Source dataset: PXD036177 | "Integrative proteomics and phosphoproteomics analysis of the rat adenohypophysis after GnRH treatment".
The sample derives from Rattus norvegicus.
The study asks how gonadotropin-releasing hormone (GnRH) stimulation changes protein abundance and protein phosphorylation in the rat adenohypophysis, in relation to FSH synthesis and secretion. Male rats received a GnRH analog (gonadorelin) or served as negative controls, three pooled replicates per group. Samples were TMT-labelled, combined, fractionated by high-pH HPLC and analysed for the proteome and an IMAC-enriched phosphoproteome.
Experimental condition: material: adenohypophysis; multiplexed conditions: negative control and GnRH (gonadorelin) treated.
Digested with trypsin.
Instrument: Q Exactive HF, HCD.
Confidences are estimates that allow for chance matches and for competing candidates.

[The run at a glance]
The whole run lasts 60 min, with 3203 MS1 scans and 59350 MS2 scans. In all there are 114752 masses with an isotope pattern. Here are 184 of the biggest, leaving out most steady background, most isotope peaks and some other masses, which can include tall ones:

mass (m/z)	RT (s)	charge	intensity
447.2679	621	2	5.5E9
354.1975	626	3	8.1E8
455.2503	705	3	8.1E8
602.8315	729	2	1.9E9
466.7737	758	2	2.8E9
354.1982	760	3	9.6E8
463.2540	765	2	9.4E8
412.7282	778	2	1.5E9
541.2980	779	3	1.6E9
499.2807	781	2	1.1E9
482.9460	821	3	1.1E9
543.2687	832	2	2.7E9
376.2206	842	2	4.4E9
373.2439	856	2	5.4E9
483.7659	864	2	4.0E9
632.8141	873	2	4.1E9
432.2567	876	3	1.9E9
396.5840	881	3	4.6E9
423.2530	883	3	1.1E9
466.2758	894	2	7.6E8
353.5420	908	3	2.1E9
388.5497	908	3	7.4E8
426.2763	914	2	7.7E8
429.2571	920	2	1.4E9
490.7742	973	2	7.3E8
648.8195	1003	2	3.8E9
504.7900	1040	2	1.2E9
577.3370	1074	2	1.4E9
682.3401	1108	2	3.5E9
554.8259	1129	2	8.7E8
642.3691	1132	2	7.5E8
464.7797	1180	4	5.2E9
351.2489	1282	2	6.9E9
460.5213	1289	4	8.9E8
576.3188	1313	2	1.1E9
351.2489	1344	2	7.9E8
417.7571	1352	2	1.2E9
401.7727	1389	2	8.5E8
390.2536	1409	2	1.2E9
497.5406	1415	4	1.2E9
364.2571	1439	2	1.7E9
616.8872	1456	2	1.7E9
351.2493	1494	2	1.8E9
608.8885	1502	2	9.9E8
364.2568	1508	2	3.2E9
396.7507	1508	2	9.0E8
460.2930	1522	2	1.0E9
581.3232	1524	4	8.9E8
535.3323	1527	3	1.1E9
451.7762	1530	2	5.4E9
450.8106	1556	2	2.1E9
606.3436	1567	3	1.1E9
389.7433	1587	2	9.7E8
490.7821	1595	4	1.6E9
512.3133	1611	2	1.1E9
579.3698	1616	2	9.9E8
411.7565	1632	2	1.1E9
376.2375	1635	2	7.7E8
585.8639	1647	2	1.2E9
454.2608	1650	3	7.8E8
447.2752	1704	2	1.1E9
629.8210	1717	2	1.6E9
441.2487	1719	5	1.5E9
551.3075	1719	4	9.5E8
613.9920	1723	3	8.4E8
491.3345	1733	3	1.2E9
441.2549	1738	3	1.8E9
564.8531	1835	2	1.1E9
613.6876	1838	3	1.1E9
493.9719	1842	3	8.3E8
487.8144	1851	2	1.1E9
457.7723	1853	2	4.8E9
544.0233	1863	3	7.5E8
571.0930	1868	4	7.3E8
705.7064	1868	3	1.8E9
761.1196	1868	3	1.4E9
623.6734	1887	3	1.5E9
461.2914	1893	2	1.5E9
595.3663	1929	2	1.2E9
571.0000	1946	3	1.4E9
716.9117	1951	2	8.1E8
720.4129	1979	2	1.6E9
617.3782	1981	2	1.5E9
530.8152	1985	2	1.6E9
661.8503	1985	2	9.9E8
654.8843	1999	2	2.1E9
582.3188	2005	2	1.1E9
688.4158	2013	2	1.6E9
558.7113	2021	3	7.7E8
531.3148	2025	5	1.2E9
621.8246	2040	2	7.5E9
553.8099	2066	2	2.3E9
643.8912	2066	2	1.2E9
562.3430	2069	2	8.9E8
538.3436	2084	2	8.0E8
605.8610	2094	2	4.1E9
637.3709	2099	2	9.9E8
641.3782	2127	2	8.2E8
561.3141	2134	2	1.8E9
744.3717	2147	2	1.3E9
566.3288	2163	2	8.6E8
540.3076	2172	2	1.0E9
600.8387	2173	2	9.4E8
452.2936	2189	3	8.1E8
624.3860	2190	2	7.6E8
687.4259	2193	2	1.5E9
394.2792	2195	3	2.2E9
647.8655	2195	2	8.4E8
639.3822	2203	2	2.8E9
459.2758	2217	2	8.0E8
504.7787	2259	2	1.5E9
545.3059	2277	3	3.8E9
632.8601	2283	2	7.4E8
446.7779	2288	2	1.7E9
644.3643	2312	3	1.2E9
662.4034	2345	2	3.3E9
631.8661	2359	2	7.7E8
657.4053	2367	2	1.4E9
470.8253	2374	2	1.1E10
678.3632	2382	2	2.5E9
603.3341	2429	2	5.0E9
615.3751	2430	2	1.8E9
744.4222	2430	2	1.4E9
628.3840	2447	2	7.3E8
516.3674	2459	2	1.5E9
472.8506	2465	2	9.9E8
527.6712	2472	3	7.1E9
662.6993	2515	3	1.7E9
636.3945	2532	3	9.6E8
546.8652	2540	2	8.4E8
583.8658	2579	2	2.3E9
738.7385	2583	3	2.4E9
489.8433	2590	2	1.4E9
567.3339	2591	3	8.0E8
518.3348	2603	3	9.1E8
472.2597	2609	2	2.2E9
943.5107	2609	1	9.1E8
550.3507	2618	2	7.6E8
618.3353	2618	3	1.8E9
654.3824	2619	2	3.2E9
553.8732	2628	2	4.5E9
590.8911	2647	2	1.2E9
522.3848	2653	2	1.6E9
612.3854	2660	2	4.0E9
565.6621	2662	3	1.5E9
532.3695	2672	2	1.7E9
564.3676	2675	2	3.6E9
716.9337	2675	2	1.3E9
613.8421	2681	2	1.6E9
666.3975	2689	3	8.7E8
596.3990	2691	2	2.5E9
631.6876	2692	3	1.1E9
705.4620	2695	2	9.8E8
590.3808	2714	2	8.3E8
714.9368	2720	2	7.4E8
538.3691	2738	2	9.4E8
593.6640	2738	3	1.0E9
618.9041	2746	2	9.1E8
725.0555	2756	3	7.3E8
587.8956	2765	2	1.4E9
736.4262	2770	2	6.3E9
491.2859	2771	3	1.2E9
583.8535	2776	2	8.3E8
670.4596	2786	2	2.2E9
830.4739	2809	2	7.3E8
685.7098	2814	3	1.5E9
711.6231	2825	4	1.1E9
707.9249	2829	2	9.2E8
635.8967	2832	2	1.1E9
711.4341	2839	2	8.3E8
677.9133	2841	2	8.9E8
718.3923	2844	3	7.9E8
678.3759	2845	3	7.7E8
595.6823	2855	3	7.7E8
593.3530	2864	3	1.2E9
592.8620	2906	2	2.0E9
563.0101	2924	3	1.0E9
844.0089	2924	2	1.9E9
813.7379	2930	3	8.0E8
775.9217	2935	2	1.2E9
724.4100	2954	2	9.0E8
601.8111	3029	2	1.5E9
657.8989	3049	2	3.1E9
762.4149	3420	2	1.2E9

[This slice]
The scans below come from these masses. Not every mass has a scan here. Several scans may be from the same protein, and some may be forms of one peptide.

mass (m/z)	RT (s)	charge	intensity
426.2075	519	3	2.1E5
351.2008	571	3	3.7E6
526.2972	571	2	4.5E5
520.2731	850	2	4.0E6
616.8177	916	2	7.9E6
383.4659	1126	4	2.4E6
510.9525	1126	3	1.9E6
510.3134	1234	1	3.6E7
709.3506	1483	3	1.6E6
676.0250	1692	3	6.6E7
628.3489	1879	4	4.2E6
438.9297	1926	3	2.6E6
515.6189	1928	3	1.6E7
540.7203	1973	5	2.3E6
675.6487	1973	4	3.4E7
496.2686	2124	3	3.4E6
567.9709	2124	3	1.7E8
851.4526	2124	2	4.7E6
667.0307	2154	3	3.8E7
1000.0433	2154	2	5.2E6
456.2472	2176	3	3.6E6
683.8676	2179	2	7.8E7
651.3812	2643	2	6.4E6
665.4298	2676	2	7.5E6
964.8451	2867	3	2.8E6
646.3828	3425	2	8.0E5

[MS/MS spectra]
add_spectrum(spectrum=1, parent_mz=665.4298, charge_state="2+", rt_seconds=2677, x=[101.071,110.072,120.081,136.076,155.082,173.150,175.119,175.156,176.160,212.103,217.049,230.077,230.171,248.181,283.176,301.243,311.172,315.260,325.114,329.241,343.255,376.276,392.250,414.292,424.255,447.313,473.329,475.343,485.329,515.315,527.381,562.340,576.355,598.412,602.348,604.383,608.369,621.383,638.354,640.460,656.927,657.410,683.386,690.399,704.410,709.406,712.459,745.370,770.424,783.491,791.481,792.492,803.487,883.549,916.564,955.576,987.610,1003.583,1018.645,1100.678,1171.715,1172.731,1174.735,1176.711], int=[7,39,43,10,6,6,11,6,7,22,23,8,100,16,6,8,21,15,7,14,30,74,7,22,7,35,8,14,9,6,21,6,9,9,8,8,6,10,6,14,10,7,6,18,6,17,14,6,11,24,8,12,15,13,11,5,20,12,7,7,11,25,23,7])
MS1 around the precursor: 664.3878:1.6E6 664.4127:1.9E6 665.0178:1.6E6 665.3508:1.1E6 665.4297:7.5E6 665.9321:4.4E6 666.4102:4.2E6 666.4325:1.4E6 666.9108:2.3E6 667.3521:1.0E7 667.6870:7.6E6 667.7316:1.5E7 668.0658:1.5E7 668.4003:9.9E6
Top hit: [+229.1629]-LALLNEAK[+229.1629] - 99%
Source protein: RPTOR independent companion of MTOR, complex 2 (Rictor, A0A8I5ZNG4)
Labelled peaks: 230.171 whole tag | 315.260 a1 | 343.255 b1 | 376.276 y1 | 414.292 b2 | 447.313 y2 | 527.381 b3 | 576.355 y3 | 640.460 b4 | 690.399 y4 | 803.487 y5 | 883.549 b6 | 916.564 y6 | 987.610 y7

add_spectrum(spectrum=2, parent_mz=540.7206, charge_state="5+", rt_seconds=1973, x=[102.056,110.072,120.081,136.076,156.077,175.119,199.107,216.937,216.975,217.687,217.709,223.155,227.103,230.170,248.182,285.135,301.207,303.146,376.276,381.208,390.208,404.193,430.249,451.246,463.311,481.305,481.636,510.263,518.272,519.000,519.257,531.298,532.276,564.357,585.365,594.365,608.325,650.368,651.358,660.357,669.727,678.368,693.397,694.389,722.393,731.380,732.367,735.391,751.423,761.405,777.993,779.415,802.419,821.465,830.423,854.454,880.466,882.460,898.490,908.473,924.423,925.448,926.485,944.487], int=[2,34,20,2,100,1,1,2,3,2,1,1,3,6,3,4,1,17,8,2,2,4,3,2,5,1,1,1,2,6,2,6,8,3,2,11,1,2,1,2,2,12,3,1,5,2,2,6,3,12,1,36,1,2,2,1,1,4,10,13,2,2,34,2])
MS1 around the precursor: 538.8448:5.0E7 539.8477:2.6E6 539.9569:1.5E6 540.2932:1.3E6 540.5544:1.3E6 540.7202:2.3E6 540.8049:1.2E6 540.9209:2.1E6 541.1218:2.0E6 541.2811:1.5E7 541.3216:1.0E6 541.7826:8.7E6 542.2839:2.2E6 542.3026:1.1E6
Top hit: [+229.1629]-DK[+229.1629]DGK[+229.1629]PLLPEPEETSK[+229.1629] - 90%
Source protein: Calpastatin (Cast, P27321)
Labelled peaks: 102.056 imm. E | 223.155 y2-H2O^2 | 230.170 whole tag | 376.276 y1 | 451.246 y6-H2O^2 | 463.311 y2 | 481.305 b7^3 | 481.636 b7^3+i | 519.000 b8^3 | 564.357 y3 | 594.365 b10^3 | 669.727 b12^3 | 693.397 y4 | 777.993 b8^2

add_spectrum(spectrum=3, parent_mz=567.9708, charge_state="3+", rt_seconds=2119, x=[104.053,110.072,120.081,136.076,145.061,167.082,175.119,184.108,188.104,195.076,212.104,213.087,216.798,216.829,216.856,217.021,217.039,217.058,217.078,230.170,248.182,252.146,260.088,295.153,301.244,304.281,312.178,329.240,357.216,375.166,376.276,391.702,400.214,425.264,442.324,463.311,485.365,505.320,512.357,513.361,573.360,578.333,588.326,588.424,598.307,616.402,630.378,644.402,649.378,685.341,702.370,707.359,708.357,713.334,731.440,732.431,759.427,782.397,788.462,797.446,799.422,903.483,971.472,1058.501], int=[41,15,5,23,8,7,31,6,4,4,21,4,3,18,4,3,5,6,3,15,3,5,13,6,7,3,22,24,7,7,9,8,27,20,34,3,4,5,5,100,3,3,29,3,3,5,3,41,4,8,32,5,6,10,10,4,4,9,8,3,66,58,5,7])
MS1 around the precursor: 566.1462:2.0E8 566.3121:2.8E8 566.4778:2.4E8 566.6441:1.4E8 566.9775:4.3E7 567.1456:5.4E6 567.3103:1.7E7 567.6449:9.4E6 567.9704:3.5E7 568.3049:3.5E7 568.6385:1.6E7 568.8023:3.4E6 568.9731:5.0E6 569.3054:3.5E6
Top hit: [+229.1629]-VLAMSGDPNYLHR - 99%
Source protein: Protein phosphatase 2 scaffold subunit A alpha (Ppp2r1a, A0ABK0M661)
Labelled peaks: 104.053 imm. M | 110.072 imm. H | 136.076 imm. Y | 145.061 SG internal | 175.119 y1 | 184.108 PN-CO internal | 212.104 PN internal | 213.087 DP internal | 230.170 whole tag | 260.088 SGD internal | 295.153 y2-NH3 | 301.244 a1 | 312.178 y2 | 329.240 b1 | 375.166 PNY internal | 391.702 y6-NH3^2 | 400.214 y6^2 | 425.264 y3 | 442.324 b2 | 485.365 a3 | 513.361 b3 | 588.326 y4 | 616.402 a4 | 644.402 b4 | 685.341 y5-NH3 | 702.370 y5 | 731.440 b5 | 782.397 y6-NH3 | 788.462 b6 | 799.422 y6 | 903.483 b7 | 971.472 y8 | 1058.501 y9

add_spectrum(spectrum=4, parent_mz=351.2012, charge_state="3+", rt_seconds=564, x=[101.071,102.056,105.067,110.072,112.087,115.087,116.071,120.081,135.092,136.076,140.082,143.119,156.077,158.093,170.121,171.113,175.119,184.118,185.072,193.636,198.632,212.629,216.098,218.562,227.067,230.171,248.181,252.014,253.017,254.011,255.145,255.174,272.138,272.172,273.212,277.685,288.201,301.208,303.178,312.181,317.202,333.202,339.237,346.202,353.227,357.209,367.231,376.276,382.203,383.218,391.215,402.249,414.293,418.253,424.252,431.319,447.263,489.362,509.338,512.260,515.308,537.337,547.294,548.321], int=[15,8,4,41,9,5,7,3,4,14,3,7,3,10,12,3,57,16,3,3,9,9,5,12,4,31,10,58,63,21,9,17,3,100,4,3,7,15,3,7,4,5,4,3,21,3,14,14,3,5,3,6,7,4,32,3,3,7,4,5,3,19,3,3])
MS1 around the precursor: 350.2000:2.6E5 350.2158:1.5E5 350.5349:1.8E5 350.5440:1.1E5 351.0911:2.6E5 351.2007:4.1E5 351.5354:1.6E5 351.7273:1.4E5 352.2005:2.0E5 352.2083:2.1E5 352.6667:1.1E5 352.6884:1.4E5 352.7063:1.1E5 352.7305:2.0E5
Top hit: [+229.1629]-HGLQDPR - 98%
Source protein: Nuclear receptor subfamily 4 group A member 1 (Nr4a1, P22829)
Labelled peaks: 101.071 imm. Q | 110.072 imm. H | 112.087 imm. R-NH3 | 143.119 GL-CO internal | 158.093 y1-NH3 | 171.113 GL internal | 175.119 y1 | 184.118 b1^2 | 212.629 b2^2 | 230.171 whole tag | 255.145 y2-NH3 | 272.172 y2 | 333.202 b4^2 | 339.237 a1 | 367.231 b1 | 382.203 b5-NH3^2 | 424.252 b2 | 509.338 a3 | 537.337 b3

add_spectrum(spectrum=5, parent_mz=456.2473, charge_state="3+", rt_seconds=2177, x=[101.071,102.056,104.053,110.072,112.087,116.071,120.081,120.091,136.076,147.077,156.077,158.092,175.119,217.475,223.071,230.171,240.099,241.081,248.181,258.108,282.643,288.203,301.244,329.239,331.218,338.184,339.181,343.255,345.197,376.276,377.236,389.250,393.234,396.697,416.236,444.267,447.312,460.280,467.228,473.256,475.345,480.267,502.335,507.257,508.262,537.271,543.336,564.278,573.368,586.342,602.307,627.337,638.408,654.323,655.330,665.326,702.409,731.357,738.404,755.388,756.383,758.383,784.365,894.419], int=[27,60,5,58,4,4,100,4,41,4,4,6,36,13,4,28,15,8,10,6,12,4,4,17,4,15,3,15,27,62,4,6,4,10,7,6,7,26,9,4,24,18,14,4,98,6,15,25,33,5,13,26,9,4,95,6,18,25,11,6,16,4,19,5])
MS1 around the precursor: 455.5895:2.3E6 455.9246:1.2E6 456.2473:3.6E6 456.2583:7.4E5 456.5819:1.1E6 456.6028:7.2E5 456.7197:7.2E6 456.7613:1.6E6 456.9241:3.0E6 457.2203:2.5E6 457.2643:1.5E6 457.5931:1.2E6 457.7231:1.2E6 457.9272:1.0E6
Top hit: [+229.1629]-VMLETPEYR - 99%
Source protein: Fam49b protein (Cyrib, B2GUZ9)
Labelled peaks: 102.056 imm. E | 104.053 imm. M | 112.087 imm. R-NH3 | 136.076 imm. Y | 158.092 y1-NH3 | 175.119 y1 | 230.171 whole tag | 282.643 y4^2 | 301.244 a1 | 329.239 b1 | 338.184 y2 | 460.280 b2 | 467.228 y3 | 564.278 y4 | 573.368 b3 | 665.326 y5 | 702.409 b4

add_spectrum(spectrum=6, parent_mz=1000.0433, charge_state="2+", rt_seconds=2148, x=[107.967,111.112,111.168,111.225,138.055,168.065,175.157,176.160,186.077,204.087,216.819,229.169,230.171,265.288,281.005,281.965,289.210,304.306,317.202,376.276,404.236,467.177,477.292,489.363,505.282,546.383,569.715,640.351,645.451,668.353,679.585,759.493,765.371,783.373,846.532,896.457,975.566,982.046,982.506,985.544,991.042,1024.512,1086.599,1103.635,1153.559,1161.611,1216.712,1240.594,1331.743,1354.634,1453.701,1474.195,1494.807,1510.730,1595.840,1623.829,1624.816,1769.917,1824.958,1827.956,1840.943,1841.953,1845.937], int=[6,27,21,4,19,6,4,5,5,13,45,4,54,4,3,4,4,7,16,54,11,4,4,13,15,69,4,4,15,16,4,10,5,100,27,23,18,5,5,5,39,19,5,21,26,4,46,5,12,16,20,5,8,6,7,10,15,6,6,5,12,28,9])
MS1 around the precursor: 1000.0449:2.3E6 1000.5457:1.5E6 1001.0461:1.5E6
Top hit: [+229.1629]-SSTYDLQESNVGLK[+229.1629] - 99%
Source protein: Septin (Septin6, A0A8I6AA08)
Labelled peaks: 230.171 whole tag | 289.210 a1 | 317.202 b1 | 376.276 y1 | 404.236 b2 | 467.177 STYD internal | 477.292 a3 | 489.363 y2 | 505.282 b3 | 546.383 y3 | 640.351 a4 | 645.451 y4 | 668.353 b4 | 759.493 y5 | 765.371 b5-H2O | 783.373 b5 | 846.532 y6 | 896.457 b6 | 975.566 y7 | 991.042 precursor-H2O^2 | 1024.512 b7 | 1086.599 y8-NH3 | 1103.635 y8 | 1153.559 b8 | 1216.712 y9 | 1240.594 b9 | 1331.743 y10 | 1354.634 b10 | 1453.701 b11 | 1494.807 y11 | 1510.730 b12 | 1595.840 y12 | 1623.829 b13

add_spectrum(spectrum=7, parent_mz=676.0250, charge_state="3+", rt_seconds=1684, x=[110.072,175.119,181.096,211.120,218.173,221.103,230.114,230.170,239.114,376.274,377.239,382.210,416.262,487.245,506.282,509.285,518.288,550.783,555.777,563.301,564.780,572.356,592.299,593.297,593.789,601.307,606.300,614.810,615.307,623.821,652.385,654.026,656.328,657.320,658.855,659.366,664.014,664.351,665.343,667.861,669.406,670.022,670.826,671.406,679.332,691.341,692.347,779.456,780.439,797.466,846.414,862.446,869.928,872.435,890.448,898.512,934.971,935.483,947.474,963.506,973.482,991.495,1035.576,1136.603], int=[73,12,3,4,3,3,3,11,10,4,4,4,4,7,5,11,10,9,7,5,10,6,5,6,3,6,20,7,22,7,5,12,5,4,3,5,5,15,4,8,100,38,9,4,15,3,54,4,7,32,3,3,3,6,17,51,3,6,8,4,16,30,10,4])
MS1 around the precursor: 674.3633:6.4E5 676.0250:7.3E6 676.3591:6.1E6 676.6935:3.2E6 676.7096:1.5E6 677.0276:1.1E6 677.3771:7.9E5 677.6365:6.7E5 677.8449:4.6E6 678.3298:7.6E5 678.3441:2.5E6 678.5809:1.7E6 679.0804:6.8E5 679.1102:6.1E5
Top hit: [+229.1629]-FEGEPTTHTQPGVQLR - 99%
Source protein: Septin (Septin6, A0A8I6AA08)
Labelled peaks: 110.072 imm. H | 175.119 y1 | 211.120 TH-CO internal | 221.103 TH-H2O internal | 230.114 TQ internal | 230.170 whole tag | 239.114 TH internal | 377.239 b1 | 382.210 QPGV internal | 416.262 y3 | 506.282 b2 | 509.285 y9-H2O^2 | 518.288 y9^2 | 555.777 b8-H2O^2 | 563.301 b3 | 564.780 b8^2 | 572.356 y5 | 606.300 b9-H2O^2 | 615.307 b9^2 | 652.385 y6-NH3 | 658.855 y12-H2O^2 | 664.351 a4 | 667.861 y12^2 | 669.406 y6 | 670.022 precursor-H2O^3 | 670.826 b10-NH3^2 | 679.332 b10^2 | 692.347 b4 | 780.439 y7-NH3 | 797.466 y7 | 862.446 a6 | 869.928 b14^2 | 872.435 b6-H2O | 890.448 b6 | 898.512 y8 | 963.506 a7 | 973.482 b7-H2O | 991.495 b7 | 1035.576 y9

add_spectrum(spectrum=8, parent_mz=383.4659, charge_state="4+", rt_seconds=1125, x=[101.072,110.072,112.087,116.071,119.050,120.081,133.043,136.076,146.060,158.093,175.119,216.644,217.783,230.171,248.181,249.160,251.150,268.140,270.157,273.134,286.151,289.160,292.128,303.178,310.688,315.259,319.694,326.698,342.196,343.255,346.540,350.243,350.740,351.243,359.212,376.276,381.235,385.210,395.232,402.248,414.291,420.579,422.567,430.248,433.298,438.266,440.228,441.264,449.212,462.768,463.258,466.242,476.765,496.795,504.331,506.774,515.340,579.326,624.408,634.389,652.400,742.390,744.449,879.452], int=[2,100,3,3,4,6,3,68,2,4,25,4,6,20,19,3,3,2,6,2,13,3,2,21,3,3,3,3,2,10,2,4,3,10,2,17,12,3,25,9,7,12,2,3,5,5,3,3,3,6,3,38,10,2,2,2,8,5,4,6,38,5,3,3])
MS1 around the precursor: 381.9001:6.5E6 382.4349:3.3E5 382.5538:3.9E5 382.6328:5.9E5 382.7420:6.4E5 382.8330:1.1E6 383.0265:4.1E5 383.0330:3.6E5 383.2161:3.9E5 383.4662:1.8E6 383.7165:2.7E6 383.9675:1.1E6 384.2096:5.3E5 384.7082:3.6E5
Top hit: [+229.1629]-LATHHYLYQR - 99%
Source protein: Metal transporter (Cnnm3, D4ACK7)
Labelled peaks: 101.072 imm. Q | 110.072 imm. H | 112.087 imm. R-NH3 | 136.076 imm. Y | 158.093 y1-NH3 | 175.119 y1 | 230.171 whole tag | 286.151 y2-NH3 | 292.128 YQ internal | 303.178 y2 | 315.259 a1 | 343.255 b1 | 395.232 b5^2 | 414.291 b2 | 440.228 y6^2 | 449.212 y3-NH3 | 466.242 y3 | 476.765 b6^2 | 515.340 b3 | 579.326 y4 | 624.408 a4 | 634.389 b4-H2O | 652.400 b4 | 742.390 y5 | 879.452 y6

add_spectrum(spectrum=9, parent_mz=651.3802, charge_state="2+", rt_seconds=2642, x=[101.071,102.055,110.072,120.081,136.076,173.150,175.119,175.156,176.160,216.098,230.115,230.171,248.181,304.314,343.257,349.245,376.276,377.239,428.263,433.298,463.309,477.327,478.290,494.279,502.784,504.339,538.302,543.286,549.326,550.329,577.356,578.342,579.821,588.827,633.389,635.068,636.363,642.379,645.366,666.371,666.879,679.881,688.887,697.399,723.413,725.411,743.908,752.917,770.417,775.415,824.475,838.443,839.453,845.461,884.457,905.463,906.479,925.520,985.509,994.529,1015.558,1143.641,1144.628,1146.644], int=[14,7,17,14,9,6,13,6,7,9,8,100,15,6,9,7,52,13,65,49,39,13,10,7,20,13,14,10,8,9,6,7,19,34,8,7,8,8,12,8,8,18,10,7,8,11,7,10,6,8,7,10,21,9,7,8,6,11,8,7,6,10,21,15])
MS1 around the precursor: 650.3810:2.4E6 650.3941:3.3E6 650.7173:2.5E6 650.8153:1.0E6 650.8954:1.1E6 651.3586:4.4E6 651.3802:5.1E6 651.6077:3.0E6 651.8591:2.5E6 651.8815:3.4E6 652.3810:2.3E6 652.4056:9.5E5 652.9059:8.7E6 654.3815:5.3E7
Top hit: [+229.1629]-FTVFN[+0.9840]SK[+229.1629] - 99%
Source protein: Embigin (Emb, O88775)
Labelled peaks: 120.081 imm. F | 230.171 whole tag | 349.245 a1 | 376.276 y1 | 377.239 b1 | 463.309 y2 | 478.290 b2 | 577.356 b3 | 578.342 y3 | 642.379 precursor-H2O^2 | 725.411 y4 | 824.475 y5 | 839.453 b5 | 925.520 y6

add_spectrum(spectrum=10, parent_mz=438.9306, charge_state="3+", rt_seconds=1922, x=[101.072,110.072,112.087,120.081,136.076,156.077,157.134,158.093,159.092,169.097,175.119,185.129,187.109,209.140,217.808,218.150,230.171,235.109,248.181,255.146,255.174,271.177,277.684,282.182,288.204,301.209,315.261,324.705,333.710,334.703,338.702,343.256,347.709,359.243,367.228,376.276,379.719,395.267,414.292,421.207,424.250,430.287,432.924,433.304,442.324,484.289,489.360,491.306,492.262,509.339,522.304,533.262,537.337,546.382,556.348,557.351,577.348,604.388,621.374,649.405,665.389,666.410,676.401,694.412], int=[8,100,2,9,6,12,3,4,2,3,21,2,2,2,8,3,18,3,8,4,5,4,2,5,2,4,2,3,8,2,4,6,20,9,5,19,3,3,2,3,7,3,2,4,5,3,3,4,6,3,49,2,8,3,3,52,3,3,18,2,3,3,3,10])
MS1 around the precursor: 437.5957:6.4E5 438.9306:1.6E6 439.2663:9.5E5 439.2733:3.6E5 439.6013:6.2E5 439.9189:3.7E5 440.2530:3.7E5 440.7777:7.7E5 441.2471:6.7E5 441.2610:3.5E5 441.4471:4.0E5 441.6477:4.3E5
Top hit: [+229.1629]-LVDHVYAIR - 99%
Source protein: Protein phosphatase 2 scaffold subunit A alpha (Ppp2r1a, A0ABK0M661)
Labelled peaks: 110.072 imm. H | 112.087 imm. R-NH3 | 136.076 imm. Y | 157.134 AI-CO internal | 158.093 y1-NH3 | 175.119 y1 | 185.129 AI internal | 230.171 whole tag | 235.109 YA internal | 271.177 y2-NH3 | 288.204 y2 | 315.261 a1 | 338.702 b4-H2O^2 | 343.256 b1 | 347.709 b4^2 | 359.243 y3 | 379.719 y6^2 | 432.924 precursor-H2O^3 | 442.324 b2 | 522.304 y4 | 557.351 b3 | 621.374 y5 | 676.401 b4-H2O | 694.412 b4

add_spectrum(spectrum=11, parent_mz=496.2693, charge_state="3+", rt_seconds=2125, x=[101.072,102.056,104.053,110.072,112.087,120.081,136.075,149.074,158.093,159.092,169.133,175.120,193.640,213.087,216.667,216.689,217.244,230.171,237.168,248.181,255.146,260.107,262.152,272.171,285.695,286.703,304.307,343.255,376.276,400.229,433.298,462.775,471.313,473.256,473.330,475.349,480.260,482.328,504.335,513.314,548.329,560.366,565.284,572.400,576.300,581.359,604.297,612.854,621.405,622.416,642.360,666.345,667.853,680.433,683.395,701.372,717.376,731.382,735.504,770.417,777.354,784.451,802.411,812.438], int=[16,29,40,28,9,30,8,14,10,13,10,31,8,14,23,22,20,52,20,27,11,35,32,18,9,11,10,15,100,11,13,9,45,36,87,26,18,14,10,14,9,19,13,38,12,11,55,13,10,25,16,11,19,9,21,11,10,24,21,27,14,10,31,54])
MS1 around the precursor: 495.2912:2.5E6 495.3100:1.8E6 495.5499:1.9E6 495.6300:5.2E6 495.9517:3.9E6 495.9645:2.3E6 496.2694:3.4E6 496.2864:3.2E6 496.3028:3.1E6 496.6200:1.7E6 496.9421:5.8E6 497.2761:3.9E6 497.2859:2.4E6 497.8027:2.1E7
Top hit: [+229.1629]-DQMIQELQPR - 99%
Source protein: Vimentin-type intermediate filament-associated coiled-coil protein (Vmac, Q6QZQ4)
Labelled peaks: 101.072 imm. Q | 102.056 imm. E | 104.053 imm. M | 112.087 imm. R-NH3 | 158.093 y1-NH3 | 175.120 y1 | 230.171 whole tag | 255.146 y2-NH3 | 272.171 y2 | 400.229 y3 | 473.256 b2 | 513.314 y4 | 576.300 a3 | 604.297 b3 | 642.360 y5 | 717.376 b4 | 770.417 y6

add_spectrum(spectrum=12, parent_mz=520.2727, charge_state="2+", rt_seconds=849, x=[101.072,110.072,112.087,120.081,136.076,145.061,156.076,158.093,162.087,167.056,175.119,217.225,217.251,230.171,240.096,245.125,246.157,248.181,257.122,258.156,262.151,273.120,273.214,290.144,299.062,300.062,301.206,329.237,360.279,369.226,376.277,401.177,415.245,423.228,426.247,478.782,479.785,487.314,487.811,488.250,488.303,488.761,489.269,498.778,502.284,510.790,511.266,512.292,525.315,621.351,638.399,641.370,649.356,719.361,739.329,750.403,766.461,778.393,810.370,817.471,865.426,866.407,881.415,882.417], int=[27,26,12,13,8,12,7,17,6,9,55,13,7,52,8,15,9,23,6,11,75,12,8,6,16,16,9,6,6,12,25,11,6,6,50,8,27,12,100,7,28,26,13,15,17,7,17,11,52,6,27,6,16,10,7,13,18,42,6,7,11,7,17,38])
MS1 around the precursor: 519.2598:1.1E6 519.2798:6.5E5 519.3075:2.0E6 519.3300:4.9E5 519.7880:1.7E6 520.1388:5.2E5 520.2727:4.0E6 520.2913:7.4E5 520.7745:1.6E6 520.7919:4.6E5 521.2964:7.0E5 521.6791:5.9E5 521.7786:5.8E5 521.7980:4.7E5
Top hit: [+229.1629]-ANSFESR - 98%
Source protein: RPTOR independent companion of MTOR, complex 2 (Rictor, A0A8I5ZNG4)
Labelled peaks: 112.087 imm. R-NH3 | 120.081 imm. F | 158.093 y1-NH3 | 175.119 y1 | 230.171 whole tag | 245.125 y2-NH3 | 262.151 y2 | 273.214 a1 | 301.206 b1 | 415.245 b2 | 502.284 b3 | 511.266 precursor-H2O^2 | 649.356 b4 | 739.329 y6 | 750.403 a5 | 778.393 b5 | 865.426 b6

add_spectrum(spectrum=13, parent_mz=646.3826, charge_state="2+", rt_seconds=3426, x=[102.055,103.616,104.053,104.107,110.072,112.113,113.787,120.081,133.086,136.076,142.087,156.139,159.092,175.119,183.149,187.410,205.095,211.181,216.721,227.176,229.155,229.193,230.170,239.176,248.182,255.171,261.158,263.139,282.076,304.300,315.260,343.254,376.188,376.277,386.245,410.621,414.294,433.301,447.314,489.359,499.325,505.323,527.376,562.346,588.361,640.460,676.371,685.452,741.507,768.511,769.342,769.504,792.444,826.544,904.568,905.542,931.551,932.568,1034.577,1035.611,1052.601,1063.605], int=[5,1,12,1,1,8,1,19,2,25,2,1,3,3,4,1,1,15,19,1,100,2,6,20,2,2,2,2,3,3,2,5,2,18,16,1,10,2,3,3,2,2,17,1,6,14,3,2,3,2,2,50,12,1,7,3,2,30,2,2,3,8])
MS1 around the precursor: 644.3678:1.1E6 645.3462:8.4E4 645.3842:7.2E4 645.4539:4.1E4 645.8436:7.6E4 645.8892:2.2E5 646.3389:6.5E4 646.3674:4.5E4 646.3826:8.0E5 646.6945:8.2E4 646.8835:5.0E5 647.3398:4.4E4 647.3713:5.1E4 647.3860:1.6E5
Top hit: [+229.1629]-LAIIEYMPL - 99%
Source protein: Protein phosphatase 2 scaffold subunit A alpha (Ppp2r1a, A0ABK0M661)
Labelled peaks: 102.055 imm. E | 104.053 imm. M | 136.076 imm. Y | 227.176 II internal | 229.155 y2 | 230.170 whole tag | 315.260 a1 | 343.254 b1 | 414.294 b2 | 527.376 b3 | 640.460 b4 | 741.507 a5 | 769.504 b5 | 904.568 a6 | 932.568 b6 | 1035.611 a7 | 1063.605 b7

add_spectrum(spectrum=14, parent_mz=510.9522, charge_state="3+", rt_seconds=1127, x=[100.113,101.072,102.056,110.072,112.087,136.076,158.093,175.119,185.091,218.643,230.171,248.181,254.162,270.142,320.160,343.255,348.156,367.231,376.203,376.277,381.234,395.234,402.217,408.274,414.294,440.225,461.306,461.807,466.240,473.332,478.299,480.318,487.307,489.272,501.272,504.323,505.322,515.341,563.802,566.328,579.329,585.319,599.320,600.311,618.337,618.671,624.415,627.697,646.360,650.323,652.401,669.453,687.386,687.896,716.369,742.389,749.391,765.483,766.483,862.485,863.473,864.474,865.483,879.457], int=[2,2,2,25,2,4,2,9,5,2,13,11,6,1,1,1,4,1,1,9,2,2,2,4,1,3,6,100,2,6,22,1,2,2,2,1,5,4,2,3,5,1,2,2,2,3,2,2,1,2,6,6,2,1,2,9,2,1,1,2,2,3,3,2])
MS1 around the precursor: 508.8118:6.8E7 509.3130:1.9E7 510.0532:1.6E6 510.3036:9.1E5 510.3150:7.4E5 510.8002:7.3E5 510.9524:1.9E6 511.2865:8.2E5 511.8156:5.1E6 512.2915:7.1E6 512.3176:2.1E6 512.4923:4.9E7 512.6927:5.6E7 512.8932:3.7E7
The same neutral mass as scan 8, at another charge and at about the same time. Recurring here: that scan's b4, b5^2, y1, y3, y4, y5, y6 and y6^2.
Top hit: [+229.1629]-LATHHYLYQR - 99%
Source protein: Metal transporter (Cnnm3, D4ACK7)
Labelled peaks: 101.072 imm. Q | 110.072 imm. H | 112.087 imm. R-NH3 | 136.076 imm. Y | 158.093 y1-NH3 | 175.119 y1 | 230.171 whole tag | 343.255 b1 | 395.234 b5^2 | 414.294 b2 | 440.225 y6^2 | 466.240 y3 | 515.341 b3 | 579.329 y4 | 652.401 b4 | 742.389 y5 | 879.457 y6

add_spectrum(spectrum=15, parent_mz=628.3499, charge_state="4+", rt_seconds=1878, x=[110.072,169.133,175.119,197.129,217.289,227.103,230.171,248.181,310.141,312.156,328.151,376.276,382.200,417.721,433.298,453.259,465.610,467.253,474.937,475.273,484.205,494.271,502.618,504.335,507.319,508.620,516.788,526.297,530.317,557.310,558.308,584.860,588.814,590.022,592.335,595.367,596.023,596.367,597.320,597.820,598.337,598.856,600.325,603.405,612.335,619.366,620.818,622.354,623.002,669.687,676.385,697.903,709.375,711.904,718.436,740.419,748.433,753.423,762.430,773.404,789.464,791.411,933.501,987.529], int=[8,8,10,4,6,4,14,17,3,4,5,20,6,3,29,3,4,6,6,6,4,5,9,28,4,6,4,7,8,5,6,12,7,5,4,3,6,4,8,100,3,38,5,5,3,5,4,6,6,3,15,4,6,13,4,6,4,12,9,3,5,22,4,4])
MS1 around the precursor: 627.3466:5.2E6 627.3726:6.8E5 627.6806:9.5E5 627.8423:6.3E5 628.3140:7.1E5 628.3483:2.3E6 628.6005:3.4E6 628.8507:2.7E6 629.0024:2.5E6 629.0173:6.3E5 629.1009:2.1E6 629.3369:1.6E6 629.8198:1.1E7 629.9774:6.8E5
Top hit: [+229.1629]-DLFGDLPEPERAPRPSAGK[+229.1629] - 50%
Source protein: a variant or close relative of Integrin-linked kinase-associated serine/threonine phosphatase 2C (Ilkap, Q9Z1Z6), if the peptide is right
Labelled peaks: 230.171 whole tag | 376.276 y1 | 433.298 y2 | 465.610 y11^3 | 504.335 y3 | 508.620 y12^3 | 584.860 y9^2 | 669.687 b16^3 | 697.903 y11^2 | 753.423 y12-H2O^2 | 762.430 y12^2 | 987.529 b7

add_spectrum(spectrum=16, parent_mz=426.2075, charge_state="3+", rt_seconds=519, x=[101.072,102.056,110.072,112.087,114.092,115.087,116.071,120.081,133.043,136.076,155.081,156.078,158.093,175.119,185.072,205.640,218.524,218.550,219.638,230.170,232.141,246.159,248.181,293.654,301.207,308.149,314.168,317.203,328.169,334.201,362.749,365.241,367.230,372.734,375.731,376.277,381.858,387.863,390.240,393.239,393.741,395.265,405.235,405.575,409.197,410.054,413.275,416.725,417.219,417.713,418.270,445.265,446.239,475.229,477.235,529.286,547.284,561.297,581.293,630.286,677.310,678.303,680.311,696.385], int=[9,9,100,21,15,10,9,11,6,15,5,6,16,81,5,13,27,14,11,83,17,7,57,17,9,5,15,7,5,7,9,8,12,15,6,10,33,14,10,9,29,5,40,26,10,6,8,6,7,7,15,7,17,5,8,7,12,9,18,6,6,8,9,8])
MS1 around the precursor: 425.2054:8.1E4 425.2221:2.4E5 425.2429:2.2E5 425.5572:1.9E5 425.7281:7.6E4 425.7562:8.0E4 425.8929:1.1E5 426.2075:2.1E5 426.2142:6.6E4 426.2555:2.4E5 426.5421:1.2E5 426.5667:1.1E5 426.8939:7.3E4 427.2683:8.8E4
Top hit: [+229.1629]-AHGC[+57.0215]FQDGR - 55%
Source protein: Probable E3 ubiquitin-protein ligase IRF2BPL (Irf2bpl, Q5EIC4), if the peptide is right
Labelled peaks: 101.072 imm. Q | 110.072 imm. H | 112.087 imm. R-NH3 | 120.081 imm. F | 133.043 imm. C(cam) | 158.093 y1-NH3 | 175.119 y1 | 219.638 b2^2 | 230.170 whole tag | 232.141 y2 | 301.207 b1 | 328.169 b4^2 | 475.229 y4

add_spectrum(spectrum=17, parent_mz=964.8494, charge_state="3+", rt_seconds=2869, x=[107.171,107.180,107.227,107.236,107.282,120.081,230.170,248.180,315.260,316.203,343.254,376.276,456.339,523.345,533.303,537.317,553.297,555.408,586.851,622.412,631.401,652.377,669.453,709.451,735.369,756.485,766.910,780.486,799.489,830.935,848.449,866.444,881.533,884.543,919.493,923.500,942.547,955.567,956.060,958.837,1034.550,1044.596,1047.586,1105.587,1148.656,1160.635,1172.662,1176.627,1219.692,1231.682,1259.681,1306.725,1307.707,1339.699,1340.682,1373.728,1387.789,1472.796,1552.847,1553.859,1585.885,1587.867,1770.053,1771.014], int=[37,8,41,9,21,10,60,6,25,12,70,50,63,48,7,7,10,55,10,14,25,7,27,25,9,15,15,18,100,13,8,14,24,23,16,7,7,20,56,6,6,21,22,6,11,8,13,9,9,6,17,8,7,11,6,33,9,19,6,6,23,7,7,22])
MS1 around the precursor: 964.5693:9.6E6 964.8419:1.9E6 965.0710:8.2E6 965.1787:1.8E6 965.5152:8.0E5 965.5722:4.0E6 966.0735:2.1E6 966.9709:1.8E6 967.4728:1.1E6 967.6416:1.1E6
Top hit: [+229.1629]-K[+229.1629]VEEEVMNDQALQALSDSLGTR isolated at M+1 - 90%
Source protein: Calpastatin (Cast, P27321)
Labelled peaks: 230.170 whole tag | 533.303 y5 | 537.317 b5^2 | 586.851 b6^2 | 652.377 b7^2 | 735.369 y7 | 766.910 b9^2 | 830.935 b10^2 | 848.449 y8 | 866.444 b11^2 | 919.493 y9 | 958.837 precursor-NH3^3 | 1160.635 y11 | 1231.682 y12

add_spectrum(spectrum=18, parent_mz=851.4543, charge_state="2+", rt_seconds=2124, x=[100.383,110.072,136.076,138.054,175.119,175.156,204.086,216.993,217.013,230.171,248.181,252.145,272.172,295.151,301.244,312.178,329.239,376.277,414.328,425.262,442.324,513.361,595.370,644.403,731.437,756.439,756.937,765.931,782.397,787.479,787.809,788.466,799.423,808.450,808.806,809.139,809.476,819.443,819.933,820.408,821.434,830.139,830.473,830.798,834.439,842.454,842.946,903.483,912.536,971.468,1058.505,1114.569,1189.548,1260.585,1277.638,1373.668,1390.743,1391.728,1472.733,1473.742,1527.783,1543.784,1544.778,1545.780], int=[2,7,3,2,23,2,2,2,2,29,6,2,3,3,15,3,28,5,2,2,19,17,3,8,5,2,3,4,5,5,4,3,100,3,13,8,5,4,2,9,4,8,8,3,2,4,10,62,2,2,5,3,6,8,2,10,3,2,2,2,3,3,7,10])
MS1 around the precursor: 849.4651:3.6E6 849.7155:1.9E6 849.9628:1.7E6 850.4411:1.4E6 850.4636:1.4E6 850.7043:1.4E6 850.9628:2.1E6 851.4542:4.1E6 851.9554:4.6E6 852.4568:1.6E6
The same neutral mass as scan 3, at another charge and at about the same time. Recurring here: that scan's b6, b7, y1, y2, y3, y6, y8 and y9.
Top hit: [+229.1629]-VLAMSGDPNYLHR - 99%
Source protein: Protein phosphatase 2 scaffold subunit A alpha (Ppp2r1a, A0ABK0M661)
Labelled peaks: 110.072 imm. H | 136.076 imm. Y | 175.119 y1 | 230.171 whole tag | 295.151 y2-NH3 | 301.244 a1 | 312.178 y2 | 329.239 b1 | 414.328 a2 | 425.262 y3 | 442.324 b2 | 513.361 b3 | 644.403 b4 | 731.437 b5 | 782.397 y6-NH3 | 788.466 b6 | 799.423 y6 | 842.454 precursor-H2O^2 | 842.946 precursor-NH3^2 | 903.483 b7 | 971.468 y8 | 1058.505 y9 | 1114.569 b9 | 1189.548 y10 | 1260.585 y11 | 1277.638 b10 | 1373.668 y12 | 1390.743 b11 | 1527.783 b12

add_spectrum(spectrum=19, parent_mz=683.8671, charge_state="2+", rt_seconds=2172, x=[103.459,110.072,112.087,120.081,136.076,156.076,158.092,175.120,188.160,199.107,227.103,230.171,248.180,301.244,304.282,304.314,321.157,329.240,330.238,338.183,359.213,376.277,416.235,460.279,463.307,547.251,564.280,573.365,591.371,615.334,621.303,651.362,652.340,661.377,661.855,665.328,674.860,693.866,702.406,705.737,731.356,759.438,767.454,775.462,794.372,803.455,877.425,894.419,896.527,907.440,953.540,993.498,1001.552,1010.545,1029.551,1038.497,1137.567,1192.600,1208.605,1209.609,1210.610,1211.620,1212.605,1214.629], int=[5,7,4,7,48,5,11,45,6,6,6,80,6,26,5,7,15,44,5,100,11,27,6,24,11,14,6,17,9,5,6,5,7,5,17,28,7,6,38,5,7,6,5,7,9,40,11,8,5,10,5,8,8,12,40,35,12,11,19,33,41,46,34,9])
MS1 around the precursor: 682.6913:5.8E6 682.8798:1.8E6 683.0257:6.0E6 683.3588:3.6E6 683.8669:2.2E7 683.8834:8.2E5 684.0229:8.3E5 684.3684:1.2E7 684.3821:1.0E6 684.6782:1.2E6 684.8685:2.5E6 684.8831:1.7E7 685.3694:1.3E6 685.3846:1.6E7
The same neutral mass as scan 5, in a different charge state and at about the same time. Shared peaks include that scan's b1, b2, b3, b4, y1, y2, y4 and y5.
Top hit: [+229.1629]-VMLETPEYR - 99%
Source protein: Fam49b protein (Cyrib, B2GUZ9)
Labelled peaks: 112.087 imm. R-NH3 | 136.076 imm. Y | 158.092 y1-NH3 | 175.120 y1 | 199.107 TP internal | 227.103 PE internal | 230.171 whole tag | 301.244 a1 | 321.157 y2-NH3 | 329.240 b1 | 338.183 y2 | 460.279 b2 | 547.251 y4-NH3 | 564.280 y4 | 573.365 b3 | 665.328 y5 | 674.860 precursor-H2O^2 | 702.406 b4 | 775.462 a5 | 794.372 y6 | 803.455 b5 | 1001.552 a7 | 1029.551 b7 | 1038.497 y8

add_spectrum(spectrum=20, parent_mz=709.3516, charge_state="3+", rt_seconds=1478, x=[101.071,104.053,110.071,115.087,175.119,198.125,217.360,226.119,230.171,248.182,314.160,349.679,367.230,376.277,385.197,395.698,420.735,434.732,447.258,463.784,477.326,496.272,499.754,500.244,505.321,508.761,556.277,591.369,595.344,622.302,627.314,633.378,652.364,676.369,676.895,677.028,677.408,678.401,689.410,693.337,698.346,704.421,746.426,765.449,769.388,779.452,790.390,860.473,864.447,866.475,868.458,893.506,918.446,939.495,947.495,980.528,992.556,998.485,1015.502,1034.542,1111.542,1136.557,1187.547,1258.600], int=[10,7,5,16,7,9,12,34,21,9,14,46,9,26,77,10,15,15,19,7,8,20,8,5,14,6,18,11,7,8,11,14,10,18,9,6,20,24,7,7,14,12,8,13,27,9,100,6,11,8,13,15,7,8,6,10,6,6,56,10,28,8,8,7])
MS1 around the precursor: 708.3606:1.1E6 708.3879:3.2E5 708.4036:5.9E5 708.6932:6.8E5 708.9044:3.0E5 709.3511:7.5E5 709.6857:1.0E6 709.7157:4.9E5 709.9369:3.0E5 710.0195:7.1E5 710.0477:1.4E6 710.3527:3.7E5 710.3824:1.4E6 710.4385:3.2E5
Top hit: [+229.1629]-EHMAAVAGDPQPASC[+57.0215]LSR - 95%
Source protein: Nuclear receptor subfamily 4 group A member 1 (Nr4a1, P22829)
Labelled peaks: 101.071 imm. Q | 104.053 imm. M | 110.071 imm. H | 175.119 y1 | 198.125 PQ-CO internal | 226.119 PQ internal | 230.171 whole tag | 314.160 b3^2 | 349.679 b4^2 | 385.197 b5^2 | 395.698 y7^2 | 434.732 b6^2 | 496.272 b2 | 556.277 b9^2 | 622.302 y5 | 627.314 b3 | 693.337 y6 | 698.346 b4 | 769.388 b5 | 790.390 y7 | 868.458 b6 | 918.446 y8 | 939.495 b7 | 1015.502 y9 | 1111.542 b9 | 1187.547 y11
Likely also present: [+229.1629]-GLSTTGNSSLNSTSNTK[+229.1629], 3+, precursor 709.72. Ions: 376.277 y1 | 477.326 y2 | 591.369 y3 | 678.401 y4 | 689.410 b5 | 746.426 b6 | 779.452 y5 | 860.473 b7 | 866.475 y6 | 980.528 y7

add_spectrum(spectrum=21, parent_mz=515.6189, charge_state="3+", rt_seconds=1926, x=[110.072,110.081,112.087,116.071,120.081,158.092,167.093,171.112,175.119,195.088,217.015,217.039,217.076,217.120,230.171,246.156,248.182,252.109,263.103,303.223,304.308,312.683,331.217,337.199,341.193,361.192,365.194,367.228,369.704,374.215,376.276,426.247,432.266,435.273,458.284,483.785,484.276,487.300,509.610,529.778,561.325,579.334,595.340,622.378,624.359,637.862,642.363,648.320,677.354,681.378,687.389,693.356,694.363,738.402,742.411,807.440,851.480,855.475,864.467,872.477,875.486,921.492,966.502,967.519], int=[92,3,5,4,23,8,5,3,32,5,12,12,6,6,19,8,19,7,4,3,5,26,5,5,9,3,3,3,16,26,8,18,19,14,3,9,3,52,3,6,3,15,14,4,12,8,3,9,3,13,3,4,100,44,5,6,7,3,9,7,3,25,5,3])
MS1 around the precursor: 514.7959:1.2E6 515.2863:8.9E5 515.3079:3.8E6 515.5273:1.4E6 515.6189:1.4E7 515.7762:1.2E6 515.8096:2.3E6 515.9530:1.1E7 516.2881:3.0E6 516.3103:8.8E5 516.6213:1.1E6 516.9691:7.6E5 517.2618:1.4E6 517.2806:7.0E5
Top hit: [+229.1629]-TTFDLGGHLQAR - 99%
Source protein: Small COPII coat GTPase SAR1B (Sar1b, Q5HZY2)
Labelled peaks: 110.072 imm. H | 112.087 imm. R-NH3 | 120.081 imm. F | 158.092 y1-NH3 | 167.093 GH-CO internal | 171.112 LG internal | 175.119 y1 | 195.088 GH internal | 230.171 whole tag | 246.156 y2 | 252.109 GGH internal | 263.103 FD internal | 303.223 a1 | 312.683 y5^2 | 331.217 b1 | 341.193 y6^2 | 361.192 y7-NH3^2 | 365.194 LGGH internal | 369.704 y7^2 | 374.215 y3 | 426.247 y8^2 | 432.266 b2 | 487.300 y4 | 509.610 precursor-H2O^3 | 529.778 b8^2 | 561.325 b3-H2O | 579.334 b3 | 624.359 y5 | 677.354 b11-NH3^2 | 681.378 y6 | 694.363 b4 | 738.402 y7 | 807.440 b5 | 851.480 y8 | 864.467 b6 | 921.492 b7 | 966.502 y9

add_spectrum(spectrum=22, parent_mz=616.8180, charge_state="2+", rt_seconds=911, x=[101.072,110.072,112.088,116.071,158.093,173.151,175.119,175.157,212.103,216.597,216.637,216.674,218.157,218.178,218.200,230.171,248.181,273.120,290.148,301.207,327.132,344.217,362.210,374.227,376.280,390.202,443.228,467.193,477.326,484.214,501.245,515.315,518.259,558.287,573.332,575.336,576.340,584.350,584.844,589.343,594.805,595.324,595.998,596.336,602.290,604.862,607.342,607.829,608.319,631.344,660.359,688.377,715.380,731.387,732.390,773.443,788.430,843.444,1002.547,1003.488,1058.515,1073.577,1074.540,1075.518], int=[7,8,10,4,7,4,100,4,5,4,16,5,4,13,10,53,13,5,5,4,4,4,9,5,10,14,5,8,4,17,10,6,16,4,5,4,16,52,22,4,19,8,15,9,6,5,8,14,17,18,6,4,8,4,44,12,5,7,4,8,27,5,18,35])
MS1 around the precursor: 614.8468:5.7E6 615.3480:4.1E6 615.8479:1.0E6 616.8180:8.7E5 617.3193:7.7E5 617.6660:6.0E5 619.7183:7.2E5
Top hit: [+229.1629]-C[+57.0215]QLTPNDR - 99%
Source protein: Integrin-linked kinase-associated serine/threonine phosphatase 2C (Ilkap, Q9Z1Z6)
Labelled peaks: 101.072 imm. Q | 112.088 imm. R-NH3 | 158.093 y1-NH3 | 175.119 y1 | 230.171 whole tag | 273.120 y2-NH3 | 290.148 y2 | 327.132 PND internal | 362.210 a1 | 390.202 b1 | 484.214 y4-NH3 | 501.245 y4 | 518.259 b2 | 602.290 y5 | 631.344 b3 | 715.380 y6 | 732.390 b4 | 843.444 y7 | 1058.515 b7

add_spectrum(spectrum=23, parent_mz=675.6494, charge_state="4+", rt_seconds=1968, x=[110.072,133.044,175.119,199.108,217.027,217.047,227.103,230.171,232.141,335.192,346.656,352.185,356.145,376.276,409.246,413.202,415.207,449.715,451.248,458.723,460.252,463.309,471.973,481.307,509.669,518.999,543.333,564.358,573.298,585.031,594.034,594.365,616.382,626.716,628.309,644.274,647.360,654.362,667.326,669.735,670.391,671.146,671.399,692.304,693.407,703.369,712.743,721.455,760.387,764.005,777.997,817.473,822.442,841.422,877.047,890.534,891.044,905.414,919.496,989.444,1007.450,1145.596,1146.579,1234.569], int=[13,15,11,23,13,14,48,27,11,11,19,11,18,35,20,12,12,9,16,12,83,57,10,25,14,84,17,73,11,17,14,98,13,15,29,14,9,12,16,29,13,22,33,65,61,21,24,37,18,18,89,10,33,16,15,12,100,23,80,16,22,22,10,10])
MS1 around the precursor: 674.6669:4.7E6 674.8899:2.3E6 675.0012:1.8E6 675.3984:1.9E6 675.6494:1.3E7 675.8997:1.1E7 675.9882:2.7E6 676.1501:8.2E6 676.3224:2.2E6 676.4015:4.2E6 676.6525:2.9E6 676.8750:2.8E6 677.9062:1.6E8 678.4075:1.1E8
The same neutral mass as scan 2, at another charge and at about the same time. Recurring here: that scan's b8^2, b8^3, b10^3, b12^3, y1, y2, y3 and y4.
Top hit: [+229.1629]-DK[+229.1629]DGK[+229.1629]PLLPEPEETSK[+229.1629] - 99%
Source protein: Calpastatin (Cast, P27321)
Labelled peaks: 199.108 PE-CO internal | 227.103 PE internal | 230.171 whole tag | 356.145 EPE internal | 376.276 y1 | 409.246 b3^2 | 451.248 y6-H2O^2 | 460.252 y6^2 | 463.309 y2 | 481.307 b7^3 | 518.999 b8^3 | 564.358 y3 | 573.298 y8^2 | 594.365 b10^3 | 616.382 b5^2 | 626.716 b11^3 | 669.735 b12^3 | 671.146 precursor-H2O^4 | 671.399 precursor-H2O^4+i | 693.407 y4 | 712.743 b13^3 | 721.455 b7^2 | 777.997 b8^2 | 822.442 y5 | 891.044 b10^2 | 919.496 y6 | 1145.596 y8

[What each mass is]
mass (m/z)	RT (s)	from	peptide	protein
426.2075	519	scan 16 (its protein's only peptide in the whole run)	[+229.1629]-AHGC[+57.0215]FQDGR (uncertain)	Irf2bpl, if the peptide is right (rests on one peptide)
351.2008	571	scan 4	[+229.1629]-HGLQDPR	Nr4a1
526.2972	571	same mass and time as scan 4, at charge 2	[+229.1629]-HGLQDPR	Nr4a1
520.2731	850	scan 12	[+229.1629]-ANSFESR	Rictor
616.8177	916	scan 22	[+229.1629]-C[+57.0215]QLTPNDR	Ilkap
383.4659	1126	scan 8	[+229.1629]-LATHHYLYQR	Cnnm3
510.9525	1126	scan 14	[+229.1629]-LATHHYLYQR	Cnnm3
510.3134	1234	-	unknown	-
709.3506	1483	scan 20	[+229.1629]-EHMAAVAGDPQPASC[+57.0215]LSR	Nr4a1
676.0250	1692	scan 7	[+229.1629]-FEGEPTTHTQPGVQLR	Septin6
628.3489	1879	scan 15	[+229.1629]-DLFGDLPEPERAPRPSAGK[+229.1629] (only a guess)	a variant or close relative of Ilkap, if the peptide is right
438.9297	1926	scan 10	[+229.1629]-LVDHVYAIR	Ppp2r1a
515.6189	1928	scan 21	[+229.1629]-TTFDLGGHLQAR	Sar1b
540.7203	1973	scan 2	[+229.1629]-DK[+229.1629]DGK[+229.1629]PLLPEPEETSK[+229.1629]	Cast
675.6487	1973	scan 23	[+229.1629]-DK[+229.1629]DGK[+229.1629]PLLPEPEETSK[+229.1629]	Cast
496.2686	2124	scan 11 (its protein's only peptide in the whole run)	[+229.1629]-DQMIQELQPR	Vmac (rests on one peptide)
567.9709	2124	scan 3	[+229.1629]-VLAMSGDPNYLHR	Ppp2r1a
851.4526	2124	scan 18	[+229.1629]-VLAMSGDPNYLHR	Ppp2r1a
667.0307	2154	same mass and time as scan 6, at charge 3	[+229.1629]-SSTYDLQESNVGLK[+229.1629]	Septin6
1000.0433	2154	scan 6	[+229.1629]-SSTYDLQESNVGLK[+229.1629]	Septin6
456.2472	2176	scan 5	[+229.1629]-VMLETPEYR	Cyrib
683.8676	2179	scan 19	[+229.1629]-VMLETPEYR	Cyrib
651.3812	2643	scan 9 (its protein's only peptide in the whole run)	[+229.1629]-FTVFN[+0.9840]SK[+229.1629]	Emb (rests on one peptide)
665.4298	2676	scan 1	[+229.1629]-LALLNEAK[+229.1629]	Rictor
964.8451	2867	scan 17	[+229.1629]-K[+229.1629]VEEEVMNDQALQALSDSLGTR isolated at M+1	Cast
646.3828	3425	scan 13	[+229.1629]-LAIIEYMPL	Ppp2r1a

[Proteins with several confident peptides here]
- Scans 1 and 12: 2 peptides of RPTOR independent companion of MTOR, complex 2 (Rictor, A0A8I5ZNG4). These scans cover residues 90-97 and 1368-1374 of its 1733 residues.
- Scans 2, 17 and 23: 2 peptides of Calpastatin (Cast, P27321). These scans cover residues 317-338 and 383-398 of its 713 residues.
- Scans 3, 10, 13 and 18: 3 peptides of Protein phosphatase 2 scaffold subunit A alpha (Ppp2r1a, A0ABK0M661). These scans cover residues 421-429, 451-459 and 486-498 of its 593 residues.
- Scans 4 and 20: 2 peptides of Nuclear receptor subfamily 4 group A member 1 (Nr4a1, P22829). These scans cover residues 515-521 and 536-553 of its 597 residues.
- Scans 6 and 7: 2 peptides of Septin (Septin6, A0A8I6AA08). These scans cover residues 67-96 of its 448 residues.